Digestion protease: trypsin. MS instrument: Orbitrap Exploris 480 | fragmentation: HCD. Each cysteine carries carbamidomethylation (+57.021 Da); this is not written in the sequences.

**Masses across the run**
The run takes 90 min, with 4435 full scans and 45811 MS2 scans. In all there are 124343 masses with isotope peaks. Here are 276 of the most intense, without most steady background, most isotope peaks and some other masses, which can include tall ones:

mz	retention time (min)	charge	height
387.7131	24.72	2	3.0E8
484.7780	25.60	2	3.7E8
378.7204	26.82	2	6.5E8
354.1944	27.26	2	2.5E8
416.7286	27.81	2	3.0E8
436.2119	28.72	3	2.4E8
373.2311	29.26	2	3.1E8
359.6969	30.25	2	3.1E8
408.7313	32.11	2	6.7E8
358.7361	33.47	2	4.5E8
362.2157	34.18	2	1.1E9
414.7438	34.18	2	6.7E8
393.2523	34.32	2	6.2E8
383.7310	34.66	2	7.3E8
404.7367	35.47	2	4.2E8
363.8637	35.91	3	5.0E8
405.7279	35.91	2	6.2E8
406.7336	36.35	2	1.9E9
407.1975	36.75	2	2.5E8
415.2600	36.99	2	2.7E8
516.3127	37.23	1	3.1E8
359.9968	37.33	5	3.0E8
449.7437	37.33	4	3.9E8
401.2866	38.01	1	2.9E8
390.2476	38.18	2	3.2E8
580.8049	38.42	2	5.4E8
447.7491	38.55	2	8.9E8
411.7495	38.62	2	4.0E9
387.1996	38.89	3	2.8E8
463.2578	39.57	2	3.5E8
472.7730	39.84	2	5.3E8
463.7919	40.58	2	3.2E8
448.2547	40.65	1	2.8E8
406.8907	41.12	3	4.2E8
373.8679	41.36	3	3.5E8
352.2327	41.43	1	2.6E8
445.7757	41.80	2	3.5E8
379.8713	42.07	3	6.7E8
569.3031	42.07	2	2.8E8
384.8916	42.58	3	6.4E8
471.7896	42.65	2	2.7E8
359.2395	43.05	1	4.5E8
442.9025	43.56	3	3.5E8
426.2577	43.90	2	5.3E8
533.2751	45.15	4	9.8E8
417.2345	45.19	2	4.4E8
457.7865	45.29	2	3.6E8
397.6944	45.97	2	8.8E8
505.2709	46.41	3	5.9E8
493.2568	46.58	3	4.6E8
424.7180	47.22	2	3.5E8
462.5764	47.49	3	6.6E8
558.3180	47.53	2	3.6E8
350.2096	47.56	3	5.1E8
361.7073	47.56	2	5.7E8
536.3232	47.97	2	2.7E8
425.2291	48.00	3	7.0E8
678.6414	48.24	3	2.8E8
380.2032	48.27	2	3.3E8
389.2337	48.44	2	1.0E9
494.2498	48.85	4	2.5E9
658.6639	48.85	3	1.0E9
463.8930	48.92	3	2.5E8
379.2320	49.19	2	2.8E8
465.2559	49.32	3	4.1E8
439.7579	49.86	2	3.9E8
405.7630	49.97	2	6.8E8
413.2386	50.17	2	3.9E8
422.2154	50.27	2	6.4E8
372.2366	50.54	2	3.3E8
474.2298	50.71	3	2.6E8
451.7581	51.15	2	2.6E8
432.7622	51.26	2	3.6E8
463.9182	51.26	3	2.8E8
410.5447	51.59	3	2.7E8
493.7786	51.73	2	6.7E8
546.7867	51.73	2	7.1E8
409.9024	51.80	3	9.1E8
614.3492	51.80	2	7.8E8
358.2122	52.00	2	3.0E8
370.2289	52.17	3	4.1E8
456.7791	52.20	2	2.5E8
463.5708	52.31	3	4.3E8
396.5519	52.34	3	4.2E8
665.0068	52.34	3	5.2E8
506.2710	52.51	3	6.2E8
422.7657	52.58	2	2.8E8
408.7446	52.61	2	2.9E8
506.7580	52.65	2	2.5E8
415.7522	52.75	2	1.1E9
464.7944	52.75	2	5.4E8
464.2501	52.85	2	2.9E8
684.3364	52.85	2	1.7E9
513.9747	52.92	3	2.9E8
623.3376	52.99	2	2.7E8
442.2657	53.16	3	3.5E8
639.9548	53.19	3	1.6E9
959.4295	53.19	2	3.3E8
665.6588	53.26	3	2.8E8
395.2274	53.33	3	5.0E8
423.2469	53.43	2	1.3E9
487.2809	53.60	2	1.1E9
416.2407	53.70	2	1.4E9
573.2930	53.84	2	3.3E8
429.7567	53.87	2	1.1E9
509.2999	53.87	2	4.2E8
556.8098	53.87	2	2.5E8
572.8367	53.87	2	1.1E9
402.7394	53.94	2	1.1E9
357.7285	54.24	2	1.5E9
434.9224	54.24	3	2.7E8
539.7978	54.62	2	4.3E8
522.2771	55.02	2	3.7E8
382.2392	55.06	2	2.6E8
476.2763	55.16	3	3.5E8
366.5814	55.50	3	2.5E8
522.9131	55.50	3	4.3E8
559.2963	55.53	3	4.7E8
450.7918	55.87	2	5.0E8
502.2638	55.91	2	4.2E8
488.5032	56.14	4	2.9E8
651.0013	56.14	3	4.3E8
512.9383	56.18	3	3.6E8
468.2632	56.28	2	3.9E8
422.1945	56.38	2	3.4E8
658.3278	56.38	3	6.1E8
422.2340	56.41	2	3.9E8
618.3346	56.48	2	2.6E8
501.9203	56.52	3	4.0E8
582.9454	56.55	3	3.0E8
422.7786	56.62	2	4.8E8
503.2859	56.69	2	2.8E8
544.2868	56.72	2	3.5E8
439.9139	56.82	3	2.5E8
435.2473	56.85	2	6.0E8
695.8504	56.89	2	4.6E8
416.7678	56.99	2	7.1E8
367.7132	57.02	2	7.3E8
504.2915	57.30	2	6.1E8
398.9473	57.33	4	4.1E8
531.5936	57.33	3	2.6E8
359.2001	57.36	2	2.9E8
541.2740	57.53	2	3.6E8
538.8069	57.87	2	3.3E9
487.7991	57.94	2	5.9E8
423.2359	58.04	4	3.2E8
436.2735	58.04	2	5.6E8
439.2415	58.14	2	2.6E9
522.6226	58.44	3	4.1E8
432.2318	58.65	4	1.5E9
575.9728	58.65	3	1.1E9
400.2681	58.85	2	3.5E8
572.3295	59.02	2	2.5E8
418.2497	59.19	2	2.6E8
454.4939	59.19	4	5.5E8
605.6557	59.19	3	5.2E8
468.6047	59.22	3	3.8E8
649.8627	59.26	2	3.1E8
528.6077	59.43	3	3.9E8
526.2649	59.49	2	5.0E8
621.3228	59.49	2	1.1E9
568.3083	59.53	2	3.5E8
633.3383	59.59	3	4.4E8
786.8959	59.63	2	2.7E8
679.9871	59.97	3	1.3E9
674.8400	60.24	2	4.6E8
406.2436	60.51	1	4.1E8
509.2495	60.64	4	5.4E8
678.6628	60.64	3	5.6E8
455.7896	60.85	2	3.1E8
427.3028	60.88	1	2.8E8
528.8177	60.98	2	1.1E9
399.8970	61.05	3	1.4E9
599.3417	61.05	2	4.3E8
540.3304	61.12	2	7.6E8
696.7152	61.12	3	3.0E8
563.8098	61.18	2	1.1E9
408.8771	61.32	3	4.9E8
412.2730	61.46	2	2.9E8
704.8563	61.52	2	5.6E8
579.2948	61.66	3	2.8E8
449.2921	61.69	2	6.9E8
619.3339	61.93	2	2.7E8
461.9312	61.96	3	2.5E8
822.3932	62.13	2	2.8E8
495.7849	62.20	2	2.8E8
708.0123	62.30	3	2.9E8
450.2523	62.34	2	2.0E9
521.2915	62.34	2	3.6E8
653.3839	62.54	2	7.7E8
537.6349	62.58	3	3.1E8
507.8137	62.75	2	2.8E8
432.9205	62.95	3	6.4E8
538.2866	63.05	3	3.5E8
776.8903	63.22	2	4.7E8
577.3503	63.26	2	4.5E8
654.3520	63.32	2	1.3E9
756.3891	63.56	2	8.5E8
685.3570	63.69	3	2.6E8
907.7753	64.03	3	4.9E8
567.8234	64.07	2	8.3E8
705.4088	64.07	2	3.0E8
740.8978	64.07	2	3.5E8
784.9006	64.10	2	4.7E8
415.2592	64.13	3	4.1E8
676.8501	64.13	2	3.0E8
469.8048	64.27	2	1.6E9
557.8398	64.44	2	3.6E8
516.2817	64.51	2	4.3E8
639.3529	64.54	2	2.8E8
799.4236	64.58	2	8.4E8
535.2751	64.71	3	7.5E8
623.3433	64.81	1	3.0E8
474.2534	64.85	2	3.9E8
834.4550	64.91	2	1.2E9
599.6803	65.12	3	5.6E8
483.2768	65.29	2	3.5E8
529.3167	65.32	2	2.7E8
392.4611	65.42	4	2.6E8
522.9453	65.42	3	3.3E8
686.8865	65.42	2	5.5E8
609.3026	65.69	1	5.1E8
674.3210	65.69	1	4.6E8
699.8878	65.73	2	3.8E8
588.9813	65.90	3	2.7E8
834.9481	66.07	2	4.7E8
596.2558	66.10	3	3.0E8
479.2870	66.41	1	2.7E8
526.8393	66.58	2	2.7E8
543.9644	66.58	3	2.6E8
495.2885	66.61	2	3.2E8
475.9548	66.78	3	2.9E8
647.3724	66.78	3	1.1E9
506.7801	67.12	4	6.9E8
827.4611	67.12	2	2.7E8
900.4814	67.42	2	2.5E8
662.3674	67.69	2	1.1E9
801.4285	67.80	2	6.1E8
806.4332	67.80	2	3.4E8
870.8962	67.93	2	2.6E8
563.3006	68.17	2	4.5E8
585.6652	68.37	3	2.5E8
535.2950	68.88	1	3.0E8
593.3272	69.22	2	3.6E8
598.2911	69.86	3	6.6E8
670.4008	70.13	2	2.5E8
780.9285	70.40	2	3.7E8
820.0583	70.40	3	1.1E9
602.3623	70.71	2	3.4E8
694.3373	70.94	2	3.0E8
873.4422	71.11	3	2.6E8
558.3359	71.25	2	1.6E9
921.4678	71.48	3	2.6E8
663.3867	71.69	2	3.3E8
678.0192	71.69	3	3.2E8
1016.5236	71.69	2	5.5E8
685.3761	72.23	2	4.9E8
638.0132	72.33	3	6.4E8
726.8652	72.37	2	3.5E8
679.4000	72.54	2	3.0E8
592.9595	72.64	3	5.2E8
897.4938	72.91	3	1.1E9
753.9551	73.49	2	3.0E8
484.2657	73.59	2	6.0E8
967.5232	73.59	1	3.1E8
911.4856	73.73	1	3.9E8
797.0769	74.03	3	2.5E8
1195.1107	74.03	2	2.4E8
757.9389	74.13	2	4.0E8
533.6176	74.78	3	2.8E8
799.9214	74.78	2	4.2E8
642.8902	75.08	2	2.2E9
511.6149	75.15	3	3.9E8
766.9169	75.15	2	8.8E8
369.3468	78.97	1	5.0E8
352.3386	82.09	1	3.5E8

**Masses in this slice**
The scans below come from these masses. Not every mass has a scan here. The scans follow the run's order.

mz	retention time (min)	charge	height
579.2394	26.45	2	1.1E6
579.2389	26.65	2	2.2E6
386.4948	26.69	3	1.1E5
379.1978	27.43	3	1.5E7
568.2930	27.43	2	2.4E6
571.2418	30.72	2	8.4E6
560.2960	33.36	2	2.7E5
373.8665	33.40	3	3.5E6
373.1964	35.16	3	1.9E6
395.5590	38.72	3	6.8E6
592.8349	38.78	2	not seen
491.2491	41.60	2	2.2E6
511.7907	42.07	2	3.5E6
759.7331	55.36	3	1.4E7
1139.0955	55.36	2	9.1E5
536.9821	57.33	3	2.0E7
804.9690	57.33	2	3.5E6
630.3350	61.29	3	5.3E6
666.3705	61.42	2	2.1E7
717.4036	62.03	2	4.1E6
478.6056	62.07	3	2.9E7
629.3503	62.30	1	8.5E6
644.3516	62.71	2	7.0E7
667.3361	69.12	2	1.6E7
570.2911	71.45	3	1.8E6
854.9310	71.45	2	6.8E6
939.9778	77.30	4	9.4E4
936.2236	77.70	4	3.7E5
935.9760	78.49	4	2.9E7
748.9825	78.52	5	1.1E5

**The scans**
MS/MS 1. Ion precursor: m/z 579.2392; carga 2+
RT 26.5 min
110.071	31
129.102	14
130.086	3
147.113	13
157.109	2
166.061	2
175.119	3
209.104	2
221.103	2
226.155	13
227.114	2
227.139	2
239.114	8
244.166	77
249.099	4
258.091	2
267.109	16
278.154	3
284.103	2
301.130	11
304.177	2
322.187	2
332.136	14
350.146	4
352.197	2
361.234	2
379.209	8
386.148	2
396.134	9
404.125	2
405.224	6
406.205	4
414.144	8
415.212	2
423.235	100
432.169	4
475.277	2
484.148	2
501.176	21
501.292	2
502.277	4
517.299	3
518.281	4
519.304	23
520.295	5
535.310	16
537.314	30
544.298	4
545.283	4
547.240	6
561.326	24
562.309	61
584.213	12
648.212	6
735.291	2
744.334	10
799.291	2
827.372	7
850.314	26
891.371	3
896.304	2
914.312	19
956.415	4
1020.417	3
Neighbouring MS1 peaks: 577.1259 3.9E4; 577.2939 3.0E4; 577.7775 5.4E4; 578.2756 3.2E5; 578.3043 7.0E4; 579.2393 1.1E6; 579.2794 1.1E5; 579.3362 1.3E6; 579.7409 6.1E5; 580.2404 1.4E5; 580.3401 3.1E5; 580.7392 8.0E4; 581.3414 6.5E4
Top candidate: HEM[+15.9949]PCQDPK
ID confidence: 99%
Assignments:
  147.113 y1
  244.166 y2
  744.334 y6
  891.371 y7
  1020.417 y8
  267.109 b2
  414.144 b3
  799.291 b6
  914.312 b7
  129.102 y1-H2O
  130.086 y1-NH3
  226.155 y2-H2O
  227.139 y2-NH3
  827.372 y7-CH4SO
  956.415 y8-CH4SO
  249.099 b2-H2O
  350.146 b3-CH4SO
  396.134 b3-H2O
  735.291 b6-CH4SO
  850.314 b7-CH4SO
  896.304 b7-H2O
  239.114 a2
  386.148 a3
  547.240 prec-CH4SO++
  404.125 internal CQD
  501.176 internal PCQD
  110.071 imm(H)

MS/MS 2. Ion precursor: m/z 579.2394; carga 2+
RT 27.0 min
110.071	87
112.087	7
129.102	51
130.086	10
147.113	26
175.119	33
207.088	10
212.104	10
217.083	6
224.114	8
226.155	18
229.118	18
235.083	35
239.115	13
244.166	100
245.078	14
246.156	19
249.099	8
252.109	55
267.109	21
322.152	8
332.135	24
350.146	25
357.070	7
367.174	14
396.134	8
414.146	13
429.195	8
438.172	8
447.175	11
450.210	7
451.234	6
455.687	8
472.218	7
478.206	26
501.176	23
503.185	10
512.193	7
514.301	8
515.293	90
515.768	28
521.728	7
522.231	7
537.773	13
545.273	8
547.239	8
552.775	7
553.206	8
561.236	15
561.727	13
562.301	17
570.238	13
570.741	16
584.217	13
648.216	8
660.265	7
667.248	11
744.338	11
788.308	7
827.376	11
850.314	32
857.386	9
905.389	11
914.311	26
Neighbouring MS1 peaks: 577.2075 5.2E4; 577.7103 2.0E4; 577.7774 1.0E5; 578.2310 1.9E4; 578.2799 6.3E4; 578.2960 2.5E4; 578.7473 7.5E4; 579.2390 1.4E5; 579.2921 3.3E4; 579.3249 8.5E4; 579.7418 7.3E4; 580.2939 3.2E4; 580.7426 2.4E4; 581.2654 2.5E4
Same precursor as scan 1. Shared peaks include scan 1's b2, b3, b7, y1, y2 and y6.
Top candidate: HEM[+15.9949]PCQDPK
ID confidence: 98%
Assignments:
  147.113 y1
  244.166 y2
  744.338 y6
  267.109 b2
  414.146 b3
  914.311 b7
  129.102 y1-H2O
  130.086 y1-NH3
  226.155 y2-H2O
  827.376 y7-CH4SO
  249.099 b2-H2O
  350.146 b3-CH4SO
  396.134 b3-H2O
  850.314 b7-CH4SO
  239.115 a2
  547.239 prec-CH4SO++
  570.238 prec-H2O++
  501.176 internal PCQD
  110.071 imm(H)
  570.741 prec-H2O++ iso1

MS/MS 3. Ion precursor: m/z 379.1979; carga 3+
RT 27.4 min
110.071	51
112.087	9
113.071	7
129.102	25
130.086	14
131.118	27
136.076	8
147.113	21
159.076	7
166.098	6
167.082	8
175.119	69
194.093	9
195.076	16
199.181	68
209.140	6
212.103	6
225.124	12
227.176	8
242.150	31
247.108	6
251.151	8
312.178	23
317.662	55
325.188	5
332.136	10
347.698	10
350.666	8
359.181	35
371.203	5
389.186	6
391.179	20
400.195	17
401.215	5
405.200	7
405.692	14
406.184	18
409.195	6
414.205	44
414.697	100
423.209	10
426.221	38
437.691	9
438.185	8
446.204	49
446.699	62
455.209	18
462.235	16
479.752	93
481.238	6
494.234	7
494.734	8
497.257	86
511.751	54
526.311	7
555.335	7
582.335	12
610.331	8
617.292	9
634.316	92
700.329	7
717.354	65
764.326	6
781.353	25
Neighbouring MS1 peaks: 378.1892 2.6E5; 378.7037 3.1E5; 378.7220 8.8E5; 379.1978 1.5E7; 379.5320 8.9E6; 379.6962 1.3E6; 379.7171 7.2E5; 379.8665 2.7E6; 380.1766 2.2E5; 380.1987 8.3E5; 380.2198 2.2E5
Top candidate: ILQM[+15.9949]HANHR
ID confidence: 99%
Assignments:
  175.119 y1
  312.178 y2
  426.221 y3
  497.257 y4
  634.316 y5
  317.662 y5++
  781.353 y6
  391.179 y6++
  455.209 y7++
  511.751 y8++
  227.176 b2
  481.238 b8++
  409.195 y3-NH3
  617.292 y5-NH3
  717.354 y6-CH4SO
  764.326 y6-NH3
  359.181 y6-CH4SO++
  423.209 y7-CH4SO++
  446.699 y7-NH3++
  479.752 y8-CH4SO++
  199.181 a2
  242.150 internal LQ
  389.186 internal LQM[+15.9949]
  110.071 imm(H)
  112.087 imm(R-NH3)

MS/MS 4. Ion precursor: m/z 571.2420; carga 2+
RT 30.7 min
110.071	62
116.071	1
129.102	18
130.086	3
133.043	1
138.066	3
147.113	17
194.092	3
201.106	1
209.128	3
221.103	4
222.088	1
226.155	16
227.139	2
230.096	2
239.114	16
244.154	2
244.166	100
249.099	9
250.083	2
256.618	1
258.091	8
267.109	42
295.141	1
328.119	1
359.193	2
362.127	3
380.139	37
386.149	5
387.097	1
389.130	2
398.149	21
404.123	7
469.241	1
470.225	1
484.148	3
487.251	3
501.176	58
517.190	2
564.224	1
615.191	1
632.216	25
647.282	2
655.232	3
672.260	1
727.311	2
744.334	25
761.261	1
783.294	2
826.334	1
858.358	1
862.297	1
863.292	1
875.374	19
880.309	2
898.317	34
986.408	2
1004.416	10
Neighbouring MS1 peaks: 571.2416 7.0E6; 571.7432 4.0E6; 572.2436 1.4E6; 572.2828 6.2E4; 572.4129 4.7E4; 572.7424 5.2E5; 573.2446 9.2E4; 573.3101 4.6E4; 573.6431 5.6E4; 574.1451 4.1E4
Relative to scan 1, the neutral mass is about 15.99 Da lighter. The peaks in common include scan 1's b2, y1, y2 and y6. Shifted by that mass: scan 1's b3 to 398.149, b6 to 783.294, b7 to 898.317, y7 to 875.374, y8 to 1004.416.
Top candidate: HEMPCQDPK
ID confidence: 99%
Assignments:
  147.113 y1
  244.166 y2
  359.193 y3
  487.251 y4
  647.282 y5
  744.334 y6
  875.374 y7
  1004.416 y8
  267.109 b2
  398.149 b3
  655.232 b5
  328.119 b5++
  783.294 b6
  898.317 b7
  129.102 y1-H2O
  130.086 y1-NH3
  226.155 y2-H2O
  227.139 y2-NH3
  469.241 y4-H2O
  470.225 y4-NH3
  727.311 y6-NH3
  986.408 y8-H2O
  249.099 b2-H2O
  380.139 b3-H2O
  880.309 b7-H2O
  239.114 a2
  230.096 internal PC-CO
  258.091 internal PC
  386.149 internal PCQ
  389.130 internal MPC
  404.123 internal CQD
  501.176 internal PCQD
  517.190 internal MPCQ
  110.071 imm(H)
  133.043 imm(C(cam))

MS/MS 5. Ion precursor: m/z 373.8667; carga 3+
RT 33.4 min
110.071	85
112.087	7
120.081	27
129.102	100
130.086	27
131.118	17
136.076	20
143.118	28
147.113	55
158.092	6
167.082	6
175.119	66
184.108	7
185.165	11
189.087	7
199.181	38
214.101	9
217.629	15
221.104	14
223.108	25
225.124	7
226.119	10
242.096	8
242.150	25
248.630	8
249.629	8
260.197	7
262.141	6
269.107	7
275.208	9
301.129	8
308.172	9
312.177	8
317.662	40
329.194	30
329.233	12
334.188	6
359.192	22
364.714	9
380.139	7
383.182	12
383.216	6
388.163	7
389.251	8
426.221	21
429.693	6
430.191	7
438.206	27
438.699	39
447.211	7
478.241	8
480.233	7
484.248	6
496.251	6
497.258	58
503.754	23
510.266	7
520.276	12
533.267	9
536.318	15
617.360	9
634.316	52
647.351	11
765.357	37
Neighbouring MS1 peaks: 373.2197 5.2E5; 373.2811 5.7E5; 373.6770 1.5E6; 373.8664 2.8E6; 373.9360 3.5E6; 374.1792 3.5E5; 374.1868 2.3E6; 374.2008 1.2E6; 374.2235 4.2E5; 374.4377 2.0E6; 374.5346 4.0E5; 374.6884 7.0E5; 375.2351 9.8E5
Against scan 3, this peptide measures about 15.99 Da lighter. Shared peaks include that scan's y1, y2, y3, y4, y5 and y5++. Moved by the same mass, divided by the ion's charge: scan 3's y6 to 765.357, y6++ to 383.182, y7++ to 447.211, y8++ to 503.754.
Top candidate: ILQMHANHR
ID confidence: 99%
Assignments:
  175.119 y1
  312.177 y2
  426.221 y3
  497.258 y4
  634.316 y5
  317.662 y5++
  765.357 y6
  383.182 y6++
  447.211 y7++
  503.754 y8++
  158.092 y1-NH3
  480.233 y4-NH3
  438.699 y7-NH3++
  199.181 a2
  242.150 internal LQ
  269.107 internal MH
  110.071 imm(H)
  112.087 imm(R-NH3)

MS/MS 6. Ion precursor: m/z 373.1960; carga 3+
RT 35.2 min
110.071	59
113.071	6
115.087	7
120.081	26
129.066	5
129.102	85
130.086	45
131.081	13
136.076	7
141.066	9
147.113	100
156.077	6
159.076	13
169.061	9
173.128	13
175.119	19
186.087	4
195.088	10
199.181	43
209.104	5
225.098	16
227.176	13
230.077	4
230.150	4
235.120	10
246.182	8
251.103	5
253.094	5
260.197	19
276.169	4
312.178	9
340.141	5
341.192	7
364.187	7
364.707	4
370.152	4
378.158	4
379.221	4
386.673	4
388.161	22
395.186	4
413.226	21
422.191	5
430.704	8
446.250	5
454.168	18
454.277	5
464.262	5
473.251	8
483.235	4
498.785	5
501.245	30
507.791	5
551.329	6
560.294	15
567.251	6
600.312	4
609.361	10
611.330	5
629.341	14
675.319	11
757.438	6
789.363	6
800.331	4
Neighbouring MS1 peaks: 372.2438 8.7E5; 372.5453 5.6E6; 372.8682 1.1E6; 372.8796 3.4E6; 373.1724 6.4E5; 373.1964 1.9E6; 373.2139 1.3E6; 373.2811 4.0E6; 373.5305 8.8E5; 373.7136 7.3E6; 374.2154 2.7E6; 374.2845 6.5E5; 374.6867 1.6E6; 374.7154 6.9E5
Top candidate: SNHDIPLGHK
ID confidence: 98%
Assignments:
  147.113 y1
  341.192 y3
  454.277 y4
  551.329 y5
  276.169 y5++
  454.168 b4
  567.251 b5
  129.102 y1-H2O
  130.086 y1-NH3
  110.071 imm(H)

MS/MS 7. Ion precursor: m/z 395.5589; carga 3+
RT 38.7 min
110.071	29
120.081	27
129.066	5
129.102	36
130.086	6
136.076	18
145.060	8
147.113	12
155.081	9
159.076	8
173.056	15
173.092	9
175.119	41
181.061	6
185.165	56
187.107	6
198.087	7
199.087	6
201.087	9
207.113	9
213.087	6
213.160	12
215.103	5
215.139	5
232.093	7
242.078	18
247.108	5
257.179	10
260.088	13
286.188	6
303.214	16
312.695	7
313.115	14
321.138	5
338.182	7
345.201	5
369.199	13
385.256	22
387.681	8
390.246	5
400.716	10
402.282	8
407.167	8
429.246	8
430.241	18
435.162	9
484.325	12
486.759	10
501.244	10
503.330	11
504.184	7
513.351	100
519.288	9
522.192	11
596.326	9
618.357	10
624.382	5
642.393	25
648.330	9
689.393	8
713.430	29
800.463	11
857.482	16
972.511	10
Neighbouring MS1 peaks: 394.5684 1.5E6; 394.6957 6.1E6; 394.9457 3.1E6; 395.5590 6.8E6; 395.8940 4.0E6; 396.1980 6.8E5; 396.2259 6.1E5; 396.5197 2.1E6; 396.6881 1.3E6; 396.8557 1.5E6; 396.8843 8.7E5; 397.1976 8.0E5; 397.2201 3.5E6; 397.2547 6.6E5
Top candidate: LVDGSAEPIRK
ID confidence: 99%
Assignments:
  147.113 y1
  303.214 y2
  513.351 y4
  257.179 y4++
  642.393 y5
  713.430 y6
  800.463 y7
  857.482 y8
  429.246 y8++
  972.511 y9
  486.759 y9++
  213.160 b2
  129.102 y1-H2O
  130.086 y1-NH3
  286.188 y2-NH3
  624.382 y5-H2O
  312.695 y5-H2O++
  185.165 a2
  242.078 internal DGS-H2O
  260.088 internal DGS
Apparently also in the isolation window: EDAHSFAQADTVKR/4 at m/z 394.44, with y1 175.119, y3 402.282, y4 503.330, y5 618.357, y6 689.393

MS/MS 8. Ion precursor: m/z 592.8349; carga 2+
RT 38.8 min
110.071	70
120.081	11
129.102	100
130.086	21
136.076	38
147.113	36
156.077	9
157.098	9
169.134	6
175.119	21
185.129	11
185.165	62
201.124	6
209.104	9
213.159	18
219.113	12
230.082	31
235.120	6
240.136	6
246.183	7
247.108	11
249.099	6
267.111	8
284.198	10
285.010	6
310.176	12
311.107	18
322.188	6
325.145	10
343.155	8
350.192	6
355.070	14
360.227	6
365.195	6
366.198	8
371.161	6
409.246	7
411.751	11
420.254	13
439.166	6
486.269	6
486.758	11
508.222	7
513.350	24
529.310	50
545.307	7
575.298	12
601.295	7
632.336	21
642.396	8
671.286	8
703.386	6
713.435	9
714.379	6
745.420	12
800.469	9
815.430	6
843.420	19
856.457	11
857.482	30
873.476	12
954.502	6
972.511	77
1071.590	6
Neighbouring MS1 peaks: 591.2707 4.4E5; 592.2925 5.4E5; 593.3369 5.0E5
Same neutral mass as scan 7, in a different charge state and at about the same time. The peaks in common include that scan's y1, y4, y5, y6, y7, y8, y9 and y9++.
Top candidate: LVDGSAEPIRK
ID confidence: 99%
Assignments:
  147.113 y1
  513.350 y4
  642.396 y5
  713.435 y6
  800.469 y7
  857.482 y8
  972.511 y9
  486.758 y9++
  1071.590 y10
  213.159 b2
  129.102 y1-H2O
  130.086 y1-NH3
  954.502 y9-H2O
  310.176 b3-H2O
  185.165 a2

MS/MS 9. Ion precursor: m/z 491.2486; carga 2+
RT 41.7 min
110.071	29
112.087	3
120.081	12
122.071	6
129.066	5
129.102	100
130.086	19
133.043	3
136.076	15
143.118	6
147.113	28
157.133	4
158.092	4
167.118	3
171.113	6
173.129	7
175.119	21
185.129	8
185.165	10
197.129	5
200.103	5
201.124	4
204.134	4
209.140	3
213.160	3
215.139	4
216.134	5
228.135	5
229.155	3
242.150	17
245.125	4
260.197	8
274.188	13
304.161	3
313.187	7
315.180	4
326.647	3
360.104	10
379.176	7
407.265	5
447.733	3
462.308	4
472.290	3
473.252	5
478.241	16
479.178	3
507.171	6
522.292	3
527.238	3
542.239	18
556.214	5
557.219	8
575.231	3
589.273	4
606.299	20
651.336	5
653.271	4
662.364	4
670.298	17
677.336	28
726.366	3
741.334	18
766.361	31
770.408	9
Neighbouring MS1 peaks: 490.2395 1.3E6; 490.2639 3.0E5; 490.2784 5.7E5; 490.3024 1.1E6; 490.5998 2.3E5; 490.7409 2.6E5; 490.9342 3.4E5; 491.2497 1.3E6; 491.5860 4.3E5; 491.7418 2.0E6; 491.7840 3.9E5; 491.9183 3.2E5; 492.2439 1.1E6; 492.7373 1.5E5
Top candidate: SKDEDFLK
ID confidence: 99%
Assignments:
  147.113 y1
  260.197 y2
  407.265 y3
  522.292 y4
  651.336 y5
  766.361 y6
  447.733 y7++
  216.134 b2
  575.231 b5
  129.102 y1-H2O
  130.086 y1-NH3
  557.219 b5-H2O
  360.104 internal DED
  507.171 internal DEDF
  120.081 imm(F)

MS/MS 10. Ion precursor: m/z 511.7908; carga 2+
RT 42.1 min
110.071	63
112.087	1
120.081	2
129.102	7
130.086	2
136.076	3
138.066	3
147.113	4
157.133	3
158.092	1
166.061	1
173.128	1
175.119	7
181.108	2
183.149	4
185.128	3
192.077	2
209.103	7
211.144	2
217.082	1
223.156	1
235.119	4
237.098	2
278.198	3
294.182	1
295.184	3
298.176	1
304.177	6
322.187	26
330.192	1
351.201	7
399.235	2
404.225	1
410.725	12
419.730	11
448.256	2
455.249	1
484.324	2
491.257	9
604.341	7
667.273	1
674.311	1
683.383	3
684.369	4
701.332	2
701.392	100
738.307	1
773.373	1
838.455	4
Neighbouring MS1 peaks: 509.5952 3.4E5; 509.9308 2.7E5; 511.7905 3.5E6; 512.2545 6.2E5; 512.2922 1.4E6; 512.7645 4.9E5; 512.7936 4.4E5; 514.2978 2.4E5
Top candidate: IAHPISSAAR
ID confidence: 99%
Assignments:
  175.119 y1
  404.225 y4
  491.257 y5
  604.341 y6
  701.392 y7
  351.201 y7++
  838.455 y8
  419.730 y8++
  455.249 y9++
  185.128 b2
  322.187 b3
  158.092 y1-NH3
  683.383 y7-H2O
  684.369 y7-NH3
  410.725 y8-H2O++
  304.177 b3-H2O
  157.133 a2
  181.108 internal AH-CO
  183.149 internal PI-CO
  209.103 internal AH
  211.144 internal PI
  235.119 internal HP
  298.176 internal PIS
  110.071 imm(H)
  112.087 imm(R-NH3)

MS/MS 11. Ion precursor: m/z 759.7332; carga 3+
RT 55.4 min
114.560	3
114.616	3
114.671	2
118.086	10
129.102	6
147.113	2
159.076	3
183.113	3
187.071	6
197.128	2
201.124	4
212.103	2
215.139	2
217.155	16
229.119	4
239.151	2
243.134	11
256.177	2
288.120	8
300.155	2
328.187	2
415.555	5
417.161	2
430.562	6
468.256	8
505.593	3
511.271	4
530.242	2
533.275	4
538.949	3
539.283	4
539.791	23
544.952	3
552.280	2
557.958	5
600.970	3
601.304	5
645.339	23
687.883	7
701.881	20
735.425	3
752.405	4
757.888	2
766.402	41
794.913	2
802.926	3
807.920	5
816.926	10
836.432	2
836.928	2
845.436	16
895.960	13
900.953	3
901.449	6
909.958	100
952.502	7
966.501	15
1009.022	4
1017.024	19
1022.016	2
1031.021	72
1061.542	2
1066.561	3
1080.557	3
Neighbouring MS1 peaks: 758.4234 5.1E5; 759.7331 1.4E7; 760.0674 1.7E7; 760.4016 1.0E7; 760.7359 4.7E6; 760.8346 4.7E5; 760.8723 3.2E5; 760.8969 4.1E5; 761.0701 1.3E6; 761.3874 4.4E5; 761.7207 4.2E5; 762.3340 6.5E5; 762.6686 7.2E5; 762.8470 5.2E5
Top candidate: VRPRPEGATNPNLETGEIEVV
ID confidence: 99%
Assignments:
  118.086 y1
  217.155 y2
  645.339 y6
  256.177 b2
  735.425 b6
  539.791 b10++
  701.881 b13++
  766.402 b14++
  816.926 b15++
  845.436 b16++
  909.958 b17++
  966.501 b18++
  1031.021 b19++
  1080.557 b20++
  328.187 y3-H2O
  239.151 b2-NH3
  1061.542 b10-NH3
  757.888 b14-NH3++
  807.920 b15-H2O++
  836.432 b16-H2O++
  836.928 b16-NH3++
  900.953 b17-H2O++
  901.449 b17-NH3++
  1022.016 b19-H2O++
  159.076 internal TG
  187.071 internal EG
  201.124 internal EV-CO
  212.103 internal NP
  215.139 internal LE-CO
  229.119 internal EV
  243.134 internal LE
  288.120 internal ETG
  300.155 internal GEI
  417.161 internal ETGE

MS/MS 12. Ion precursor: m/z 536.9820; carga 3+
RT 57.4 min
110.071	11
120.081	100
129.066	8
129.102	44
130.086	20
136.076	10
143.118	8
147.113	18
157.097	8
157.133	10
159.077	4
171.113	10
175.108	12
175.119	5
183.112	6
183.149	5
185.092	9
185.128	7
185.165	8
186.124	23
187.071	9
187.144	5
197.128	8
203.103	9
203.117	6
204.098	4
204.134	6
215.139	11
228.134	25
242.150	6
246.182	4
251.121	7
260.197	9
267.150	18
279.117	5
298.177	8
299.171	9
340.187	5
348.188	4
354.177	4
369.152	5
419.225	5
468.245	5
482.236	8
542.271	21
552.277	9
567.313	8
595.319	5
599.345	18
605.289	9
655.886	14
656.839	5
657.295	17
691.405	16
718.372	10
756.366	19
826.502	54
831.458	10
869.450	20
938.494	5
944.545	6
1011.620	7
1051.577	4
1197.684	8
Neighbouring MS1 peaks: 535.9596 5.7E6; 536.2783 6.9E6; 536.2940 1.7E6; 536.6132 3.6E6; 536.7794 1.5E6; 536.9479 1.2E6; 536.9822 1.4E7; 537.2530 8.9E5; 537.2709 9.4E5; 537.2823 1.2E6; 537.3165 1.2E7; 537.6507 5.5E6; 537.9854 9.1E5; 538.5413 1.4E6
Top candidate: AGVALGEGKPLEQVLK
ID confidence: 99%
Assignments:
  147.113 y1
  260.197 y2
  826.502 y7
  1011.620 y9
  1197.684 y11
  599.345 y11++
  655.886 y12++
  691.405 y13++
  129.066 b2
  228.134 b3
  299.171 b4
  129.102 y1-H2O
  130.086 y1-NH3
  242.150 internal ALG
  340.187 internal PLE
  468.245 internal PLEQ
  567.313 internal PLEQV
Apparently also in the isolation window: FFSGSHLILGEAGSGK/3 at m/z 536.28, with y2 204.134, y4 348.188, y5 419.225, y7 605.289, y8 718.372, y9 831.458, y10 944.545

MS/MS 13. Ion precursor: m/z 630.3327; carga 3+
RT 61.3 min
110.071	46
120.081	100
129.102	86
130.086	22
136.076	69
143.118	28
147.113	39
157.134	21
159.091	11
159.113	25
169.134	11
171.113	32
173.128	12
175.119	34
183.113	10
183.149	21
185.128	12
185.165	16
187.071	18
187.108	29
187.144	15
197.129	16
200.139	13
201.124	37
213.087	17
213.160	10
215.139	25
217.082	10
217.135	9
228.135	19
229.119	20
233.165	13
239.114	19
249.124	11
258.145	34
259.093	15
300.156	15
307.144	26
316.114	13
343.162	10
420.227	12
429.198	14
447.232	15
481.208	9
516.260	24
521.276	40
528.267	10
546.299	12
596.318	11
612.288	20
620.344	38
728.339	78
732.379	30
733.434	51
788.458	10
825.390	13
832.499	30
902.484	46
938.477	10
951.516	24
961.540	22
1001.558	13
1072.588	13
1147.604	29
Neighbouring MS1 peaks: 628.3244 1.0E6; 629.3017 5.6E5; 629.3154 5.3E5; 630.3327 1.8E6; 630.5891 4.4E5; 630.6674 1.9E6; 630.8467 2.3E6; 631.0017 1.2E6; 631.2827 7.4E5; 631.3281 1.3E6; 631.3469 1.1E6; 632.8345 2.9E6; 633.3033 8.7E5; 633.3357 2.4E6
Top candidate: REVMPDPIYNDLVVTK
ID confidence: 90%
Assignments:
  147.113 y1
  788.458 y7
  951.516 y8
  516.260 b4
  728.339 b6
  825.390 b7
  938.477 b8
  129.102 y1-H2O
  130.086 y1-NH3
  215.139 y4-NH3++
  343.162 internal NDL
  136.076 imm(Y)
Apparently also in the isolation window: LGEEVLVTLCK/2 at m/z 630.85, with b2 171.113, b3 300.156, y2 307.144, y3 420.227, b4 429.198, y4 521.276, b5 528.267, y5 620.344, y7 832.499, y8 961.540, y10 1147.604

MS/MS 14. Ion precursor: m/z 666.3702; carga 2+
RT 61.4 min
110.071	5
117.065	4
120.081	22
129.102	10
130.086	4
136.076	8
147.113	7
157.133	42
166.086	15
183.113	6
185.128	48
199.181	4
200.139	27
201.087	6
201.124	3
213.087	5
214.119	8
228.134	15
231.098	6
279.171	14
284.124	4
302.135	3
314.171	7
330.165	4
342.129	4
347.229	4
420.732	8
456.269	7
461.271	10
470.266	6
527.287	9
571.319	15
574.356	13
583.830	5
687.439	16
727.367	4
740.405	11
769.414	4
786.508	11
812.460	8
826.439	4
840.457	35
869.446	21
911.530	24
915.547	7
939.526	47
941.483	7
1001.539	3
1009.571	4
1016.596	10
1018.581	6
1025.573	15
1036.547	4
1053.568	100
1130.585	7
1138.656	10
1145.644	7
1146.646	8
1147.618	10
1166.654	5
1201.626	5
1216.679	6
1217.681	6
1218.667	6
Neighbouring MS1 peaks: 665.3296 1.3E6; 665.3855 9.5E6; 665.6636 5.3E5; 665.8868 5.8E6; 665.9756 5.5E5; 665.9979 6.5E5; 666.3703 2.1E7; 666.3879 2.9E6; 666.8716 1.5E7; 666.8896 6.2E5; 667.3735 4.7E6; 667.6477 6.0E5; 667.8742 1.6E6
Top candidate: LAETRPTAVNLF
ID confidence: 99%
Assignments:
  166.086 y1
  279.171 y2
  1147.618 y10
  185.128 b2
  314.171 b3
  571.319 b5
  769.414 b7
  840.457 b8
  420.732 b8++
  939.526 b9
  470.266 b9++
  1053.568 b10
  527.287 b10++
  1166.654 b11
  583.830 b11++
  1001.539 y9-NH3
  1130.585 y10-NH3
  1201.626 y11-NH3
  1036.547 b10-NH3
  157.133 a2
  812.460 a8
  911.530 a9
  1025.573 a10
  1138.656 a11
  200.139 internal NL-CO
  201.087 internal AE
  213.087 internal ET-H2O
  214.119 internal VN
  228.134 internal NL
  231.098 internal ET
  284.124 internal AET-H2O
  302.135 internal AET
  120.081 imm(F)

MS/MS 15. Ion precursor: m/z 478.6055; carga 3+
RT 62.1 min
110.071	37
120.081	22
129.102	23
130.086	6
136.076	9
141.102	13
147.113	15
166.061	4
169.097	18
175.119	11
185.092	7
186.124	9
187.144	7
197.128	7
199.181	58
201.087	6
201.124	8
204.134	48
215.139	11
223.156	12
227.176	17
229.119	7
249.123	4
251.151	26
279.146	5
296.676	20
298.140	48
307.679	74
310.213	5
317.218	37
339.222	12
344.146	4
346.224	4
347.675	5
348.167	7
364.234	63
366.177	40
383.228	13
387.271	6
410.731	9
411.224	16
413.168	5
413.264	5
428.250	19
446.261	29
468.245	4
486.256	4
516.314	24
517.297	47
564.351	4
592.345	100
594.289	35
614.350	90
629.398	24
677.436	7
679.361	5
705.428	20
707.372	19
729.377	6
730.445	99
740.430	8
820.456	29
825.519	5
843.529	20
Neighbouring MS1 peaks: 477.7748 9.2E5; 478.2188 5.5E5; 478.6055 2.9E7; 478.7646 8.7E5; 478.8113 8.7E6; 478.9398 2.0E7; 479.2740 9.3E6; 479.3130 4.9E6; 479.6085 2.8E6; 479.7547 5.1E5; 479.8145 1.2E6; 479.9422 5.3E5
Top candidate: IIHIDIDPAEIGK
ID confidence: 99%
Assignments:
  147.113 y1
  204.134 y2
  317.218 y3
  446.261 y4
  517.297 y5
  614.350 y6
  307.679 y6++
  729.377 y7
  227.176 b2
  364.234 b3
  592.345 b5
  296.676 b5++
  705.428 b6
  820.456 b7
  410.731 b7++
  129.102 y1-H2O
  130.086 y1-NH3
  186.124 y2-H2O
  428.250 y4-H2O
  346.224 b3-H2O
  199.181 a2
  564.351 a5
  677.436 a6
  141.102 internal PA-CO
  169.097 internal PA
  201.087 internal AE
  201.124 internal ID-CO
  223.156 internal IH-CO
  229.119 internal ID
  251.151 internal IH
  298.140 internal PAE
  344.146 internal DID
  366.177 internal HID
  411.224 internal PAEI
  413.168 internal DPAE
  468.245 internal PAEIG
  110.071 imm(H)

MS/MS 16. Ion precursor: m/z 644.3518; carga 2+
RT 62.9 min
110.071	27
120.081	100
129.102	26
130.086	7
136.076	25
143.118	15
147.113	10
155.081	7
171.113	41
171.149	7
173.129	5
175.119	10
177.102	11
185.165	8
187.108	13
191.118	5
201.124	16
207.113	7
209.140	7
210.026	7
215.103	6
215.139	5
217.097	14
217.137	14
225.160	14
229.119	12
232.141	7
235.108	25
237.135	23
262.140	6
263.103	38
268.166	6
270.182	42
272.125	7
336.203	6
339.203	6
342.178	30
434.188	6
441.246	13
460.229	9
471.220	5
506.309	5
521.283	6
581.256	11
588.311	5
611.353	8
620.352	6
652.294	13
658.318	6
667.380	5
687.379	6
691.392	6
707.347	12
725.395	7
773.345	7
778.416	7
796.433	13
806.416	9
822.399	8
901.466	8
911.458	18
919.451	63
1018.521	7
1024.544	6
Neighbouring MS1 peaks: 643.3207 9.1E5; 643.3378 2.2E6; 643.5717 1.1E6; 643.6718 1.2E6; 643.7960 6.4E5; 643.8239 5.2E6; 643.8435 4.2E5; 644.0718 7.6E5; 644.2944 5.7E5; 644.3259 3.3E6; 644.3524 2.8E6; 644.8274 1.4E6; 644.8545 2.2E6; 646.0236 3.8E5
Top candidate: VAVVPGIAFGDDK
ID confidence: 99%
Assignments:
  147.113 y1
  262.140 y2
  434.188 y4
  581.256 y5
  652.294 y6
  822.399 y8
  919.451 y9
  460.229 y9++
  1018.521 y10
  171.113 b2
  270.182 b3
  129.102 y1-H2O
  130.086 y1-NH3
  143.118 a2
  268.166 internal PGI
  339.203 internal PGIA
  120.081 imm(F)

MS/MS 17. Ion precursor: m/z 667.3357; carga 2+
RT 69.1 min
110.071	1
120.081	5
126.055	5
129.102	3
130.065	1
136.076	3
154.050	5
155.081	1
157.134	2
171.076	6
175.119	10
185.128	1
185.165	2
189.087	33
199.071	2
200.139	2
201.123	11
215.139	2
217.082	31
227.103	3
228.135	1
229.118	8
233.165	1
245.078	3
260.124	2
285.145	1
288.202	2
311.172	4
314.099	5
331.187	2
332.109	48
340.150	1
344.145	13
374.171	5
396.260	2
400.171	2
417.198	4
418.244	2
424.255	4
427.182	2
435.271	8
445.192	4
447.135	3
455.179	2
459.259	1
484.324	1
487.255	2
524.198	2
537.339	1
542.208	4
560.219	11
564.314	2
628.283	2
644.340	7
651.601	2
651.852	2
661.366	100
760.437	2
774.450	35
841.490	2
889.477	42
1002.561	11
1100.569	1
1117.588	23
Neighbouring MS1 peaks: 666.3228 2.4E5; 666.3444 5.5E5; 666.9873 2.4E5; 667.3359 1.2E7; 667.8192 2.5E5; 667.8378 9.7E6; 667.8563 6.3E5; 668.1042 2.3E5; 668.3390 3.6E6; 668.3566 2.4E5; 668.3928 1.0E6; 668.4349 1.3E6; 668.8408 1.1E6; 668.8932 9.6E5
Top candidate: SEDLDIPEFLR
ID confidence: 99%
Assignments:
  175.119 y1
  288.202 y2
  435.271 y3
  564.314 y4
  661.366 y5
  331.187 y5++
  774.450 y6
  889.477 y7
  1002.561 y8
  1117.588 y9
  217.082 b2
  332.109 b3
  445.192 b4
  560.219 b5
  418.244 y3-NH3
  644.340 y5-NH3
  1100.569 y9-NH3
  199.071 b2-H2O
  314.099 b3-H2O
  427.182 b4-H2O
  542.208 b5-H2O
  189.087 a2
  417.198 a4
  201.123 internal DL-CO
  227.103 internal PE
  229.118 internal DL
  245.078 internal ED
  344.145 internal DLD
  374.171 internal PEF
  487.255 internal IPEF
  120.081 imm(F)

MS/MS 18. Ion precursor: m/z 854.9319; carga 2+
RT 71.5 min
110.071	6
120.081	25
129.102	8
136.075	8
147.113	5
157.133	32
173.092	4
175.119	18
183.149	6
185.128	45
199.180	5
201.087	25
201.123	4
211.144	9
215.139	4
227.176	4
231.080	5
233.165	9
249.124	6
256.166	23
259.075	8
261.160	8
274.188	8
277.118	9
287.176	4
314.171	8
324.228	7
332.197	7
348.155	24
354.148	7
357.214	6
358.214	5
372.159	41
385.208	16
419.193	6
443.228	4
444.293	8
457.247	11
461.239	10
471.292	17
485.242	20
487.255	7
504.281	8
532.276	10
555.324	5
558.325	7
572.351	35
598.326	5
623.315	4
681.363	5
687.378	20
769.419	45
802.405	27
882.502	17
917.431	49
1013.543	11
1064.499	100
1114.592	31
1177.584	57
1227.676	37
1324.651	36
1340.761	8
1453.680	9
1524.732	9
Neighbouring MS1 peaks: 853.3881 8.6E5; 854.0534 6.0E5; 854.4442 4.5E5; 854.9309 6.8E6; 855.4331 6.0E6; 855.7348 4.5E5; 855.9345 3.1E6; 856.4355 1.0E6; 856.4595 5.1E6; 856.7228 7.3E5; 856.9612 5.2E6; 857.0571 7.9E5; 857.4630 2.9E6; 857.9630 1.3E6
Top candidate: ALAEFLFDDDQGIVR
ID confidence: 99%
Assignments:
  175.119 y1
  274.188 y2
  444.293 y4
  572.351 y5
  687.378 y6
  802.405 y7
  917.431 y8
  1064.499 y9
  1177.584 y10
  1324.651 y11
  1524.732 y13
  185.128 b2
  256.166 b3
  385.208 b4
  532.276 b5
  555.324 y5-NH3
  157.133 a2
  357.214 a4
  504.281 a5
  173.092 internal AE-CO
  201.087 internal AE
  233.165 internal FL-CO
  249.124 internal EF-CO
  261.160 internal FL
  277.118 internal EF
  314.171 internal LAE
  348.155 internal AEF
  461.239 internal LAEF
  120.081 imm(F)

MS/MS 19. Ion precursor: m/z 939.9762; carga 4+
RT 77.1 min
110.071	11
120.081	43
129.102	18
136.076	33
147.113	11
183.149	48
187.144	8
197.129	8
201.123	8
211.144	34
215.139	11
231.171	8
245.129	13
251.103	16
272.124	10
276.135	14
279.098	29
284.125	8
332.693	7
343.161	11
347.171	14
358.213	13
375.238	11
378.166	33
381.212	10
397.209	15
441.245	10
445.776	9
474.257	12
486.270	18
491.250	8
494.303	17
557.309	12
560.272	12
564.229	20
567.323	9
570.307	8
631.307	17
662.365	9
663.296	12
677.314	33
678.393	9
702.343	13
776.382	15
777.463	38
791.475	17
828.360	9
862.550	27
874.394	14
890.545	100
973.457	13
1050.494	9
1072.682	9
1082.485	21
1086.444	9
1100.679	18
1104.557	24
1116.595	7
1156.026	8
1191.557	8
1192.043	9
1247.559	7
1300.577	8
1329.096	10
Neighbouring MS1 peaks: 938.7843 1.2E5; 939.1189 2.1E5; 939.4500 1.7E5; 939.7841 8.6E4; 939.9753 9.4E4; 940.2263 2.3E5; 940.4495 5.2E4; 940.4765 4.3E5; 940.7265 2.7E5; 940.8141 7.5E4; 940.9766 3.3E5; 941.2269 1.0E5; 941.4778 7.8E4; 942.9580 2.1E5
Top candidate: VPDRVPLIPIFQAFPFYHYGVTLEEAM[+15.9949]NDYAK
ID confidence: 90%
Assignments:
  147.113 y1
  381.212 y3
  828.360 y7
  1086.444 y9
  1300.577 y11
  1082.485 y18++
  1156.026 y19++
  1191.557 y20++
  1329.096 y22++
  197.129 b2
  567.323 b5
  332.693 b6++
  777.463 b7
  890.545 b8
  445.776 b8++
  494.303 b9++
  1100.679 b10
  129.102 y1-H2O
  201.123 y2-NH3
  1050.494 y18-CH4SO++
  862.550 a8
  1072.682 a10
  347.171 internal FQA
  358.213 internal PIF
  486.270 internal PIFQ
  557.309 internal PIFQA
  678.393 internal PDRVPL
  110.071 imm(H)
  120.081 imm(F)
  136.076 imm(Y)

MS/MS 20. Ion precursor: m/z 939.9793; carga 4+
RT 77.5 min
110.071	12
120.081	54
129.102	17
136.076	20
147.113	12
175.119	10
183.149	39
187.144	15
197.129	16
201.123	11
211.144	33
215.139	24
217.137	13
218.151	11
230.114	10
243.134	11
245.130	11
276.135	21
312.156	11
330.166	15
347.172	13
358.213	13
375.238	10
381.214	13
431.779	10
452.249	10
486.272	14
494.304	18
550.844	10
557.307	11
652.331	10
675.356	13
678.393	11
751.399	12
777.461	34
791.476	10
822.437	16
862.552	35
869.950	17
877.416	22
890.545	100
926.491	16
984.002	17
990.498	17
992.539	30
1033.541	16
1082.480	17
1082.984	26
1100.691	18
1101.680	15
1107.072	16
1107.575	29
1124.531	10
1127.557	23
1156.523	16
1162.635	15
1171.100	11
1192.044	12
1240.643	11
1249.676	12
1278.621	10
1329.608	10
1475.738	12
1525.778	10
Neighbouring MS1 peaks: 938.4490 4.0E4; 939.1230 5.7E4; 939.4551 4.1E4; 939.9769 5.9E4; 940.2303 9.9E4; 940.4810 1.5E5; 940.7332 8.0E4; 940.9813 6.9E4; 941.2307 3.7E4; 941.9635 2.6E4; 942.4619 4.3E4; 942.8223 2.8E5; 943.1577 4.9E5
The same precursor as scan 19 and at about the same time. The peaks in common include scan 19's b2, b7, b8, b9++, b10, y1, y3 and y18++.
Top candidate: VPDRVPLIPIFQAFPFYHYGVTLEEAM[+15.9949]NDYAK
ID confidence: 90%
Assignments:
  147.113 y1
  218.151 y2
  381.214 y3
  1082.480 y18++
  197.129 b2
  312.156 b3
  777.461 b7
  890.545 b8
  494.304 b9++
  1100.691 b10
  550.844 b10++
  129.102 y1-H2O
  201.123 y2-NH3
  992.539 b17-NH3++
  862.552 a8
  347.172 internal FQA
  358.213 internal PIF
  486.272 internal PIFQ
  557.307 internal PIFQA
  678.393 internal PDRVPL
  110.071 imm(H)
  120.081 imm(F)
  136.076 imm(Y)
  1082.984 y18++ iso1

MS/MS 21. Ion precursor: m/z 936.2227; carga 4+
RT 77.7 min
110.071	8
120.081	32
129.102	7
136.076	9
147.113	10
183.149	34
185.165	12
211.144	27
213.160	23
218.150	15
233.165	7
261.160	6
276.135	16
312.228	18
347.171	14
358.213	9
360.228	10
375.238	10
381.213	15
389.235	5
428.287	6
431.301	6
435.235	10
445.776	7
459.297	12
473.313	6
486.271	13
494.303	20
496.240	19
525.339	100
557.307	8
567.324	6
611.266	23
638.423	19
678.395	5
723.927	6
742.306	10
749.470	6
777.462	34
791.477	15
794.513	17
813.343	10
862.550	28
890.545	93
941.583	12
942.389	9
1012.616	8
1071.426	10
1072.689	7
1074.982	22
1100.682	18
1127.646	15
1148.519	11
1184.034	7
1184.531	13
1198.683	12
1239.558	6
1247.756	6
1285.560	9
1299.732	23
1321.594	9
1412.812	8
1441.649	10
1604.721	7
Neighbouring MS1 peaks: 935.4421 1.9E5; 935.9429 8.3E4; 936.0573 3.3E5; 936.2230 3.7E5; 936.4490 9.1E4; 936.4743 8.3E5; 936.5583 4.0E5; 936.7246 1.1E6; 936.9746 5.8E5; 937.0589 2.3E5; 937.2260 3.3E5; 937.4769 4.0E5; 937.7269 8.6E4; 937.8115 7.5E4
Relative to scan 19, this peptide measures about 15.01 Da lighter. Shared peaks include scan 19's b5, b7, b8, b8++, b9++, b10, y1 and y3. Moved by the same mass, divided by the ion's charge: scan 19's y7 to 813.343, y9 to 1071.426, y11 to 1285.560, y18++ to 1074.982, y19++ to 1148.519.
Top candidate: VPDRVPLIPIFQAFPFYHYGVTLEEAMN[+0.9840]DYAK
ID confidence: 99%
Assignments:
  147.113 y1
  218.150 y2
  381.213 y3
  496.240 y4
  611.266 y5
  742.306 y6
  813.343 y7
  942.389 y8
  1071.426 y9
  1285.560 y11
  1441.649 y13
  1604.721 y14
  1074.982 y18++
  1148.519 y19++
  1184.034 y20++
  1321.594 y22++
  567.324 b5
  777.462 b7
  389.235 b7++
  890.545 b8
  445.776 b8++
  494.303 b9++
  1100.682 b10
  1247.756 b11
  723.927 b13++
  129.102 y1-H2O
  1239.558 y21-NH3++
  749.470 a7
  862.550 a8
  1072.689 a10
  183.149 internal PL-CO
  211.144 internal PL
  233.165 internal IF-CO
  261.160 internal IF
  276.135 internal FQ
  347.171 internal FQA
  358.213 internal PIF
  486.271 internal PIFQ
  557.307 internal PIFQA
  678.395 internal PDRVPL
  110.071 imm(H)
  120.081 imm(F)
  136.076 imm(Y)
  1184.531 y20++ iso1

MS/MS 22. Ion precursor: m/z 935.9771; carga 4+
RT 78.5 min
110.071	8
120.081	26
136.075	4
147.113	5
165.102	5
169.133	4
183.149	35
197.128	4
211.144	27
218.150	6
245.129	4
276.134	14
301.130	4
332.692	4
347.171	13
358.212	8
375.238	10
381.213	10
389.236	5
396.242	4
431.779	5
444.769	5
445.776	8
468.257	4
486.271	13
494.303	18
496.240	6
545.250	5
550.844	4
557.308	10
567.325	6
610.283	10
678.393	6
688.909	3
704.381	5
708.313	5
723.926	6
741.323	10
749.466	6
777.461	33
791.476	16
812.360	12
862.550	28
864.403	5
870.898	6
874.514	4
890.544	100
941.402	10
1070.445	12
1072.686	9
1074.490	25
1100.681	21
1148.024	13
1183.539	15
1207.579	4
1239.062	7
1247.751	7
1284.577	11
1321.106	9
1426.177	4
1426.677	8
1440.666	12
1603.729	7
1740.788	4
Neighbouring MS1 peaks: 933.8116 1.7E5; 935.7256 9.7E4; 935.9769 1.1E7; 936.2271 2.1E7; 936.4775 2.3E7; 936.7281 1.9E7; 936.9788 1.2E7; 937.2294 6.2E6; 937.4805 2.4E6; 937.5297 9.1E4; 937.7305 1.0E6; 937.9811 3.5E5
Against scan 21, the neutral mass is about 0.98 Da lighter. Recurring here: that scan's b9++, b10, b11, b13++, y1, y2, y3 and y4. Moved by the same mass: that scan's y5 to 610.283, y6 to 741.323, y7 to 812.360, y8 to 941.402, y9 to 1070.445.
Top candidate: VPDRVPLIPIFQAFPFYHYGVTLEEAMNDYAK
ID confidence: 99%
Assignments:
  147.113 y1
  218.150 y2
  381.213 y3
  496.240 y4
  610.283 y5
  741.323 y6
  812.360 y7
  941.402 y8
  1070.445 y9
  1183.539 y10
  1284.577 y11
  1440.666 y13
  1603.729 y14
  1740.788 y15
  870.898 y15++
  1074.490 y18++
  1148.024 y19++
  1321.106 y22++
  1426.177 y24++
  197.128 b2
  468.257 b4
  567.325 b5
  332.692 b6++
  777.461 b7
  389.236 b7++
  890.544 b8
  445.776 b8++
  494.303 b9++
  1100.681 b10
  550.844 b10++
  1247.751 b11
  723.926 b13++
  1239.062 y21-NH3++
  169.133 a2
  749.466 a7
  862.550 a8
  1072.686 a10
  183.149 internal PL-CO
  211.144 internal PL
  245.129 internal FP
  276.134 internal FQ
  301.130 internal YH
  347.171 internal FQA
  358.212 internal PIF
  486.271 internal PIFQ
  545.250 internal PFYH
  557.308 internal PIFQA
  678.393 internal PDRVPL
  704.381 internal PIFQAF
  708.313 internal PFYHY
  110.071 imm(H)
  120.081 imm(F)
  136.075 imm(Y)
  1426.677 y24++ iso1

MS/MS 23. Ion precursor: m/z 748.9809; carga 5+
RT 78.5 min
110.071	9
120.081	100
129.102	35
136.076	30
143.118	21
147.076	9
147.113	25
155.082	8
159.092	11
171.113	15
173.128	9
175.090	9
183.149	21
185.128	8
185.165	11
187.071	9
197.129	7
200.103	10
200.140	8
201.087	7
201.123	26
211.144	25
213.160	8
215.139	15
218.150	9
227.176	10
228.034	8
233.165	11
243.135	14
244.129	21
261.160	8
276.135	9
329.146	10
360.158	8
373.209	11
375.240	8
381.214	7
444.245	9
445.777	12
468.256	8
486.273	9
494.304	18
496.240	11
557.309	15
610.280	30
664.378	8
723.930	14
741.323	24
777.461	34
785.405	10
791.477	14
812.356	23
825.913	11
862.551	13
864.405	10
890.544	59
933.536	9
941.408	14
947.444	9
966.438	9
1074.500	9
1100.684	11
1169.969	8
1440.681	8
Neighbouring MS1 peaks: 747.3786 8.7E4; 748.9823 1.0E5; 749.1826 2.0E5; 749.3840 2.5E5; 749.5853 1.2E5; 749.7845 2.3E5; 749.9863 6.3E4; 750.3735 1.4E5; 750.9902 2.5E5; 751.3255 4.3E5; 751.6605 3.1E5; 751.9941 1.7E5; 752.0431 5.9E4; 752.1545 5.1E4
The same neutral mass as scan 22, at another charge and at about the same time. Recurring here: that scan's y3, y4, y5, y6, y7, y8, y13 and y18++.
Top candidate: VPDRVPLIPIFQAFPFYHYGVTLEEAMNDYAK
ID confidence: 99%
Assignments:
  147.113 y1
  218.150 y2
  381.214 y3
  496.240 y4
  610.280 y5
  741.323 y6
  812.356 y7
  941.408 y8
  1440.681 y13
  1074.500 y18++
  197.129 b2
  468.256 b4
  664.378 b6
  777.461 b7
  890.544 b8
  445.777 b8++
  494.304 b9++
  1100.684 b10
  723.930 b13++
  129.102 y1-H2O
  200.140 y2-H2O
  201.123 y2-NH3
  862.551 a8
  183.149 internal PL-CO
  200.103 internal QA
  201.087 internal EA
  211.144 internal PL
  215.139 internal TL
  227.176 internal LI
  233.165 internal IF-CO
  243.135 internal LE
  261.160 internal IF
  276.135 internal FQ
  486.273 internal PIFQ
  557.309 internal PIFQA
  110.071 imm(H)
  120.081 imm(F)
  136.076 imm(Y)

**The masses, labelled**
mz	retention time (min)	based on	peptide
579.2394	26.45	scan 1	HEM[+15.9949]PCQDPK
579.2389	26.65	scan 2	HEM[+15.9949]PCQDPK
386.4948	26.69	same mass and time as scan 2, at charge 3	HEM[+15.9949]PCQDPK
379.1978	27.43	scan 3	ILQM[+15.9949]HANHR
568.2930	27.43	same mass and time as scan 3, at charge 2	ILQM[+15.9949]HANHR
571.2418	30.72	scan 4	HEMPCQDPK
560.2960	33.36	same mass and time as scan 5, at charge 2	ILQMHANHR
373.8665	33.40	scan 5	ILQMHANHR
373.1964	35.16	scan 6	SNHDIPLGHK
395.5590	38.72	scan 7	LVDGSAEPIRK
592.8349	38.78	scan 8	LVDGSAEPIRK
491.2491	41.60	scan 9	SKDEDFLK
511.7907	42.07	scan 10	IAHPISSAAR
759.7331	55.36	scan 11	VRPRPEGATNPNLETGEIEVV
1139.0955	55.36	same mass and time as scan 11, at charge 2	VRPRPEGATNPNLETGEIEVV
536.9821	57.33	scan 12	AGVALGEGKPLEQVLK
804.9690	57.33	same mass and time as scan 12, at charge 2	AGVALGEGKPLEQVLK
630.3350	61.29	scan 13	REVMPDPIYNDLVVTK
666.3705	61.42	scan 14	LAETRPTAVNLF
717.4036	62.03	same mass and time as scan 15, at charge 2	IIHIDIDPAEIGK
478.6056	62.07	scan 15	IIHIDIDPAEIGK
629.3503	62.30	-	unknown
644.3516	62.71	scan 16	VAVVPGIAFGDDK
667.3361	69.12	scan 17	SEDLDIPEFLR
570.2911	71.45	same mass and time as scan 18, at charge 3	ALAEFLFDDDQGIVR
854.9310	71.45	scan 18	ALAEFLFDDDQGIVR
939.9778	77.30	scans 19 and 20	VPDRVPLIPIFQAFPFYHYGVTLEEAM[+15.9949]NDYAK
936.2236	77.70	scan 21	VPDRVPLIPIFQAFPFYHYGVTLEEAMN[+0.9840]DYAK
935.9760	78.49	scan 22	VPDRVPLIPIFQAFPFYHYGVTLEEAMNDYAK
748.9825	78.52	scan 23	VPDRVPLIPIFQAFPFYHYGVTLEEAMNDYAK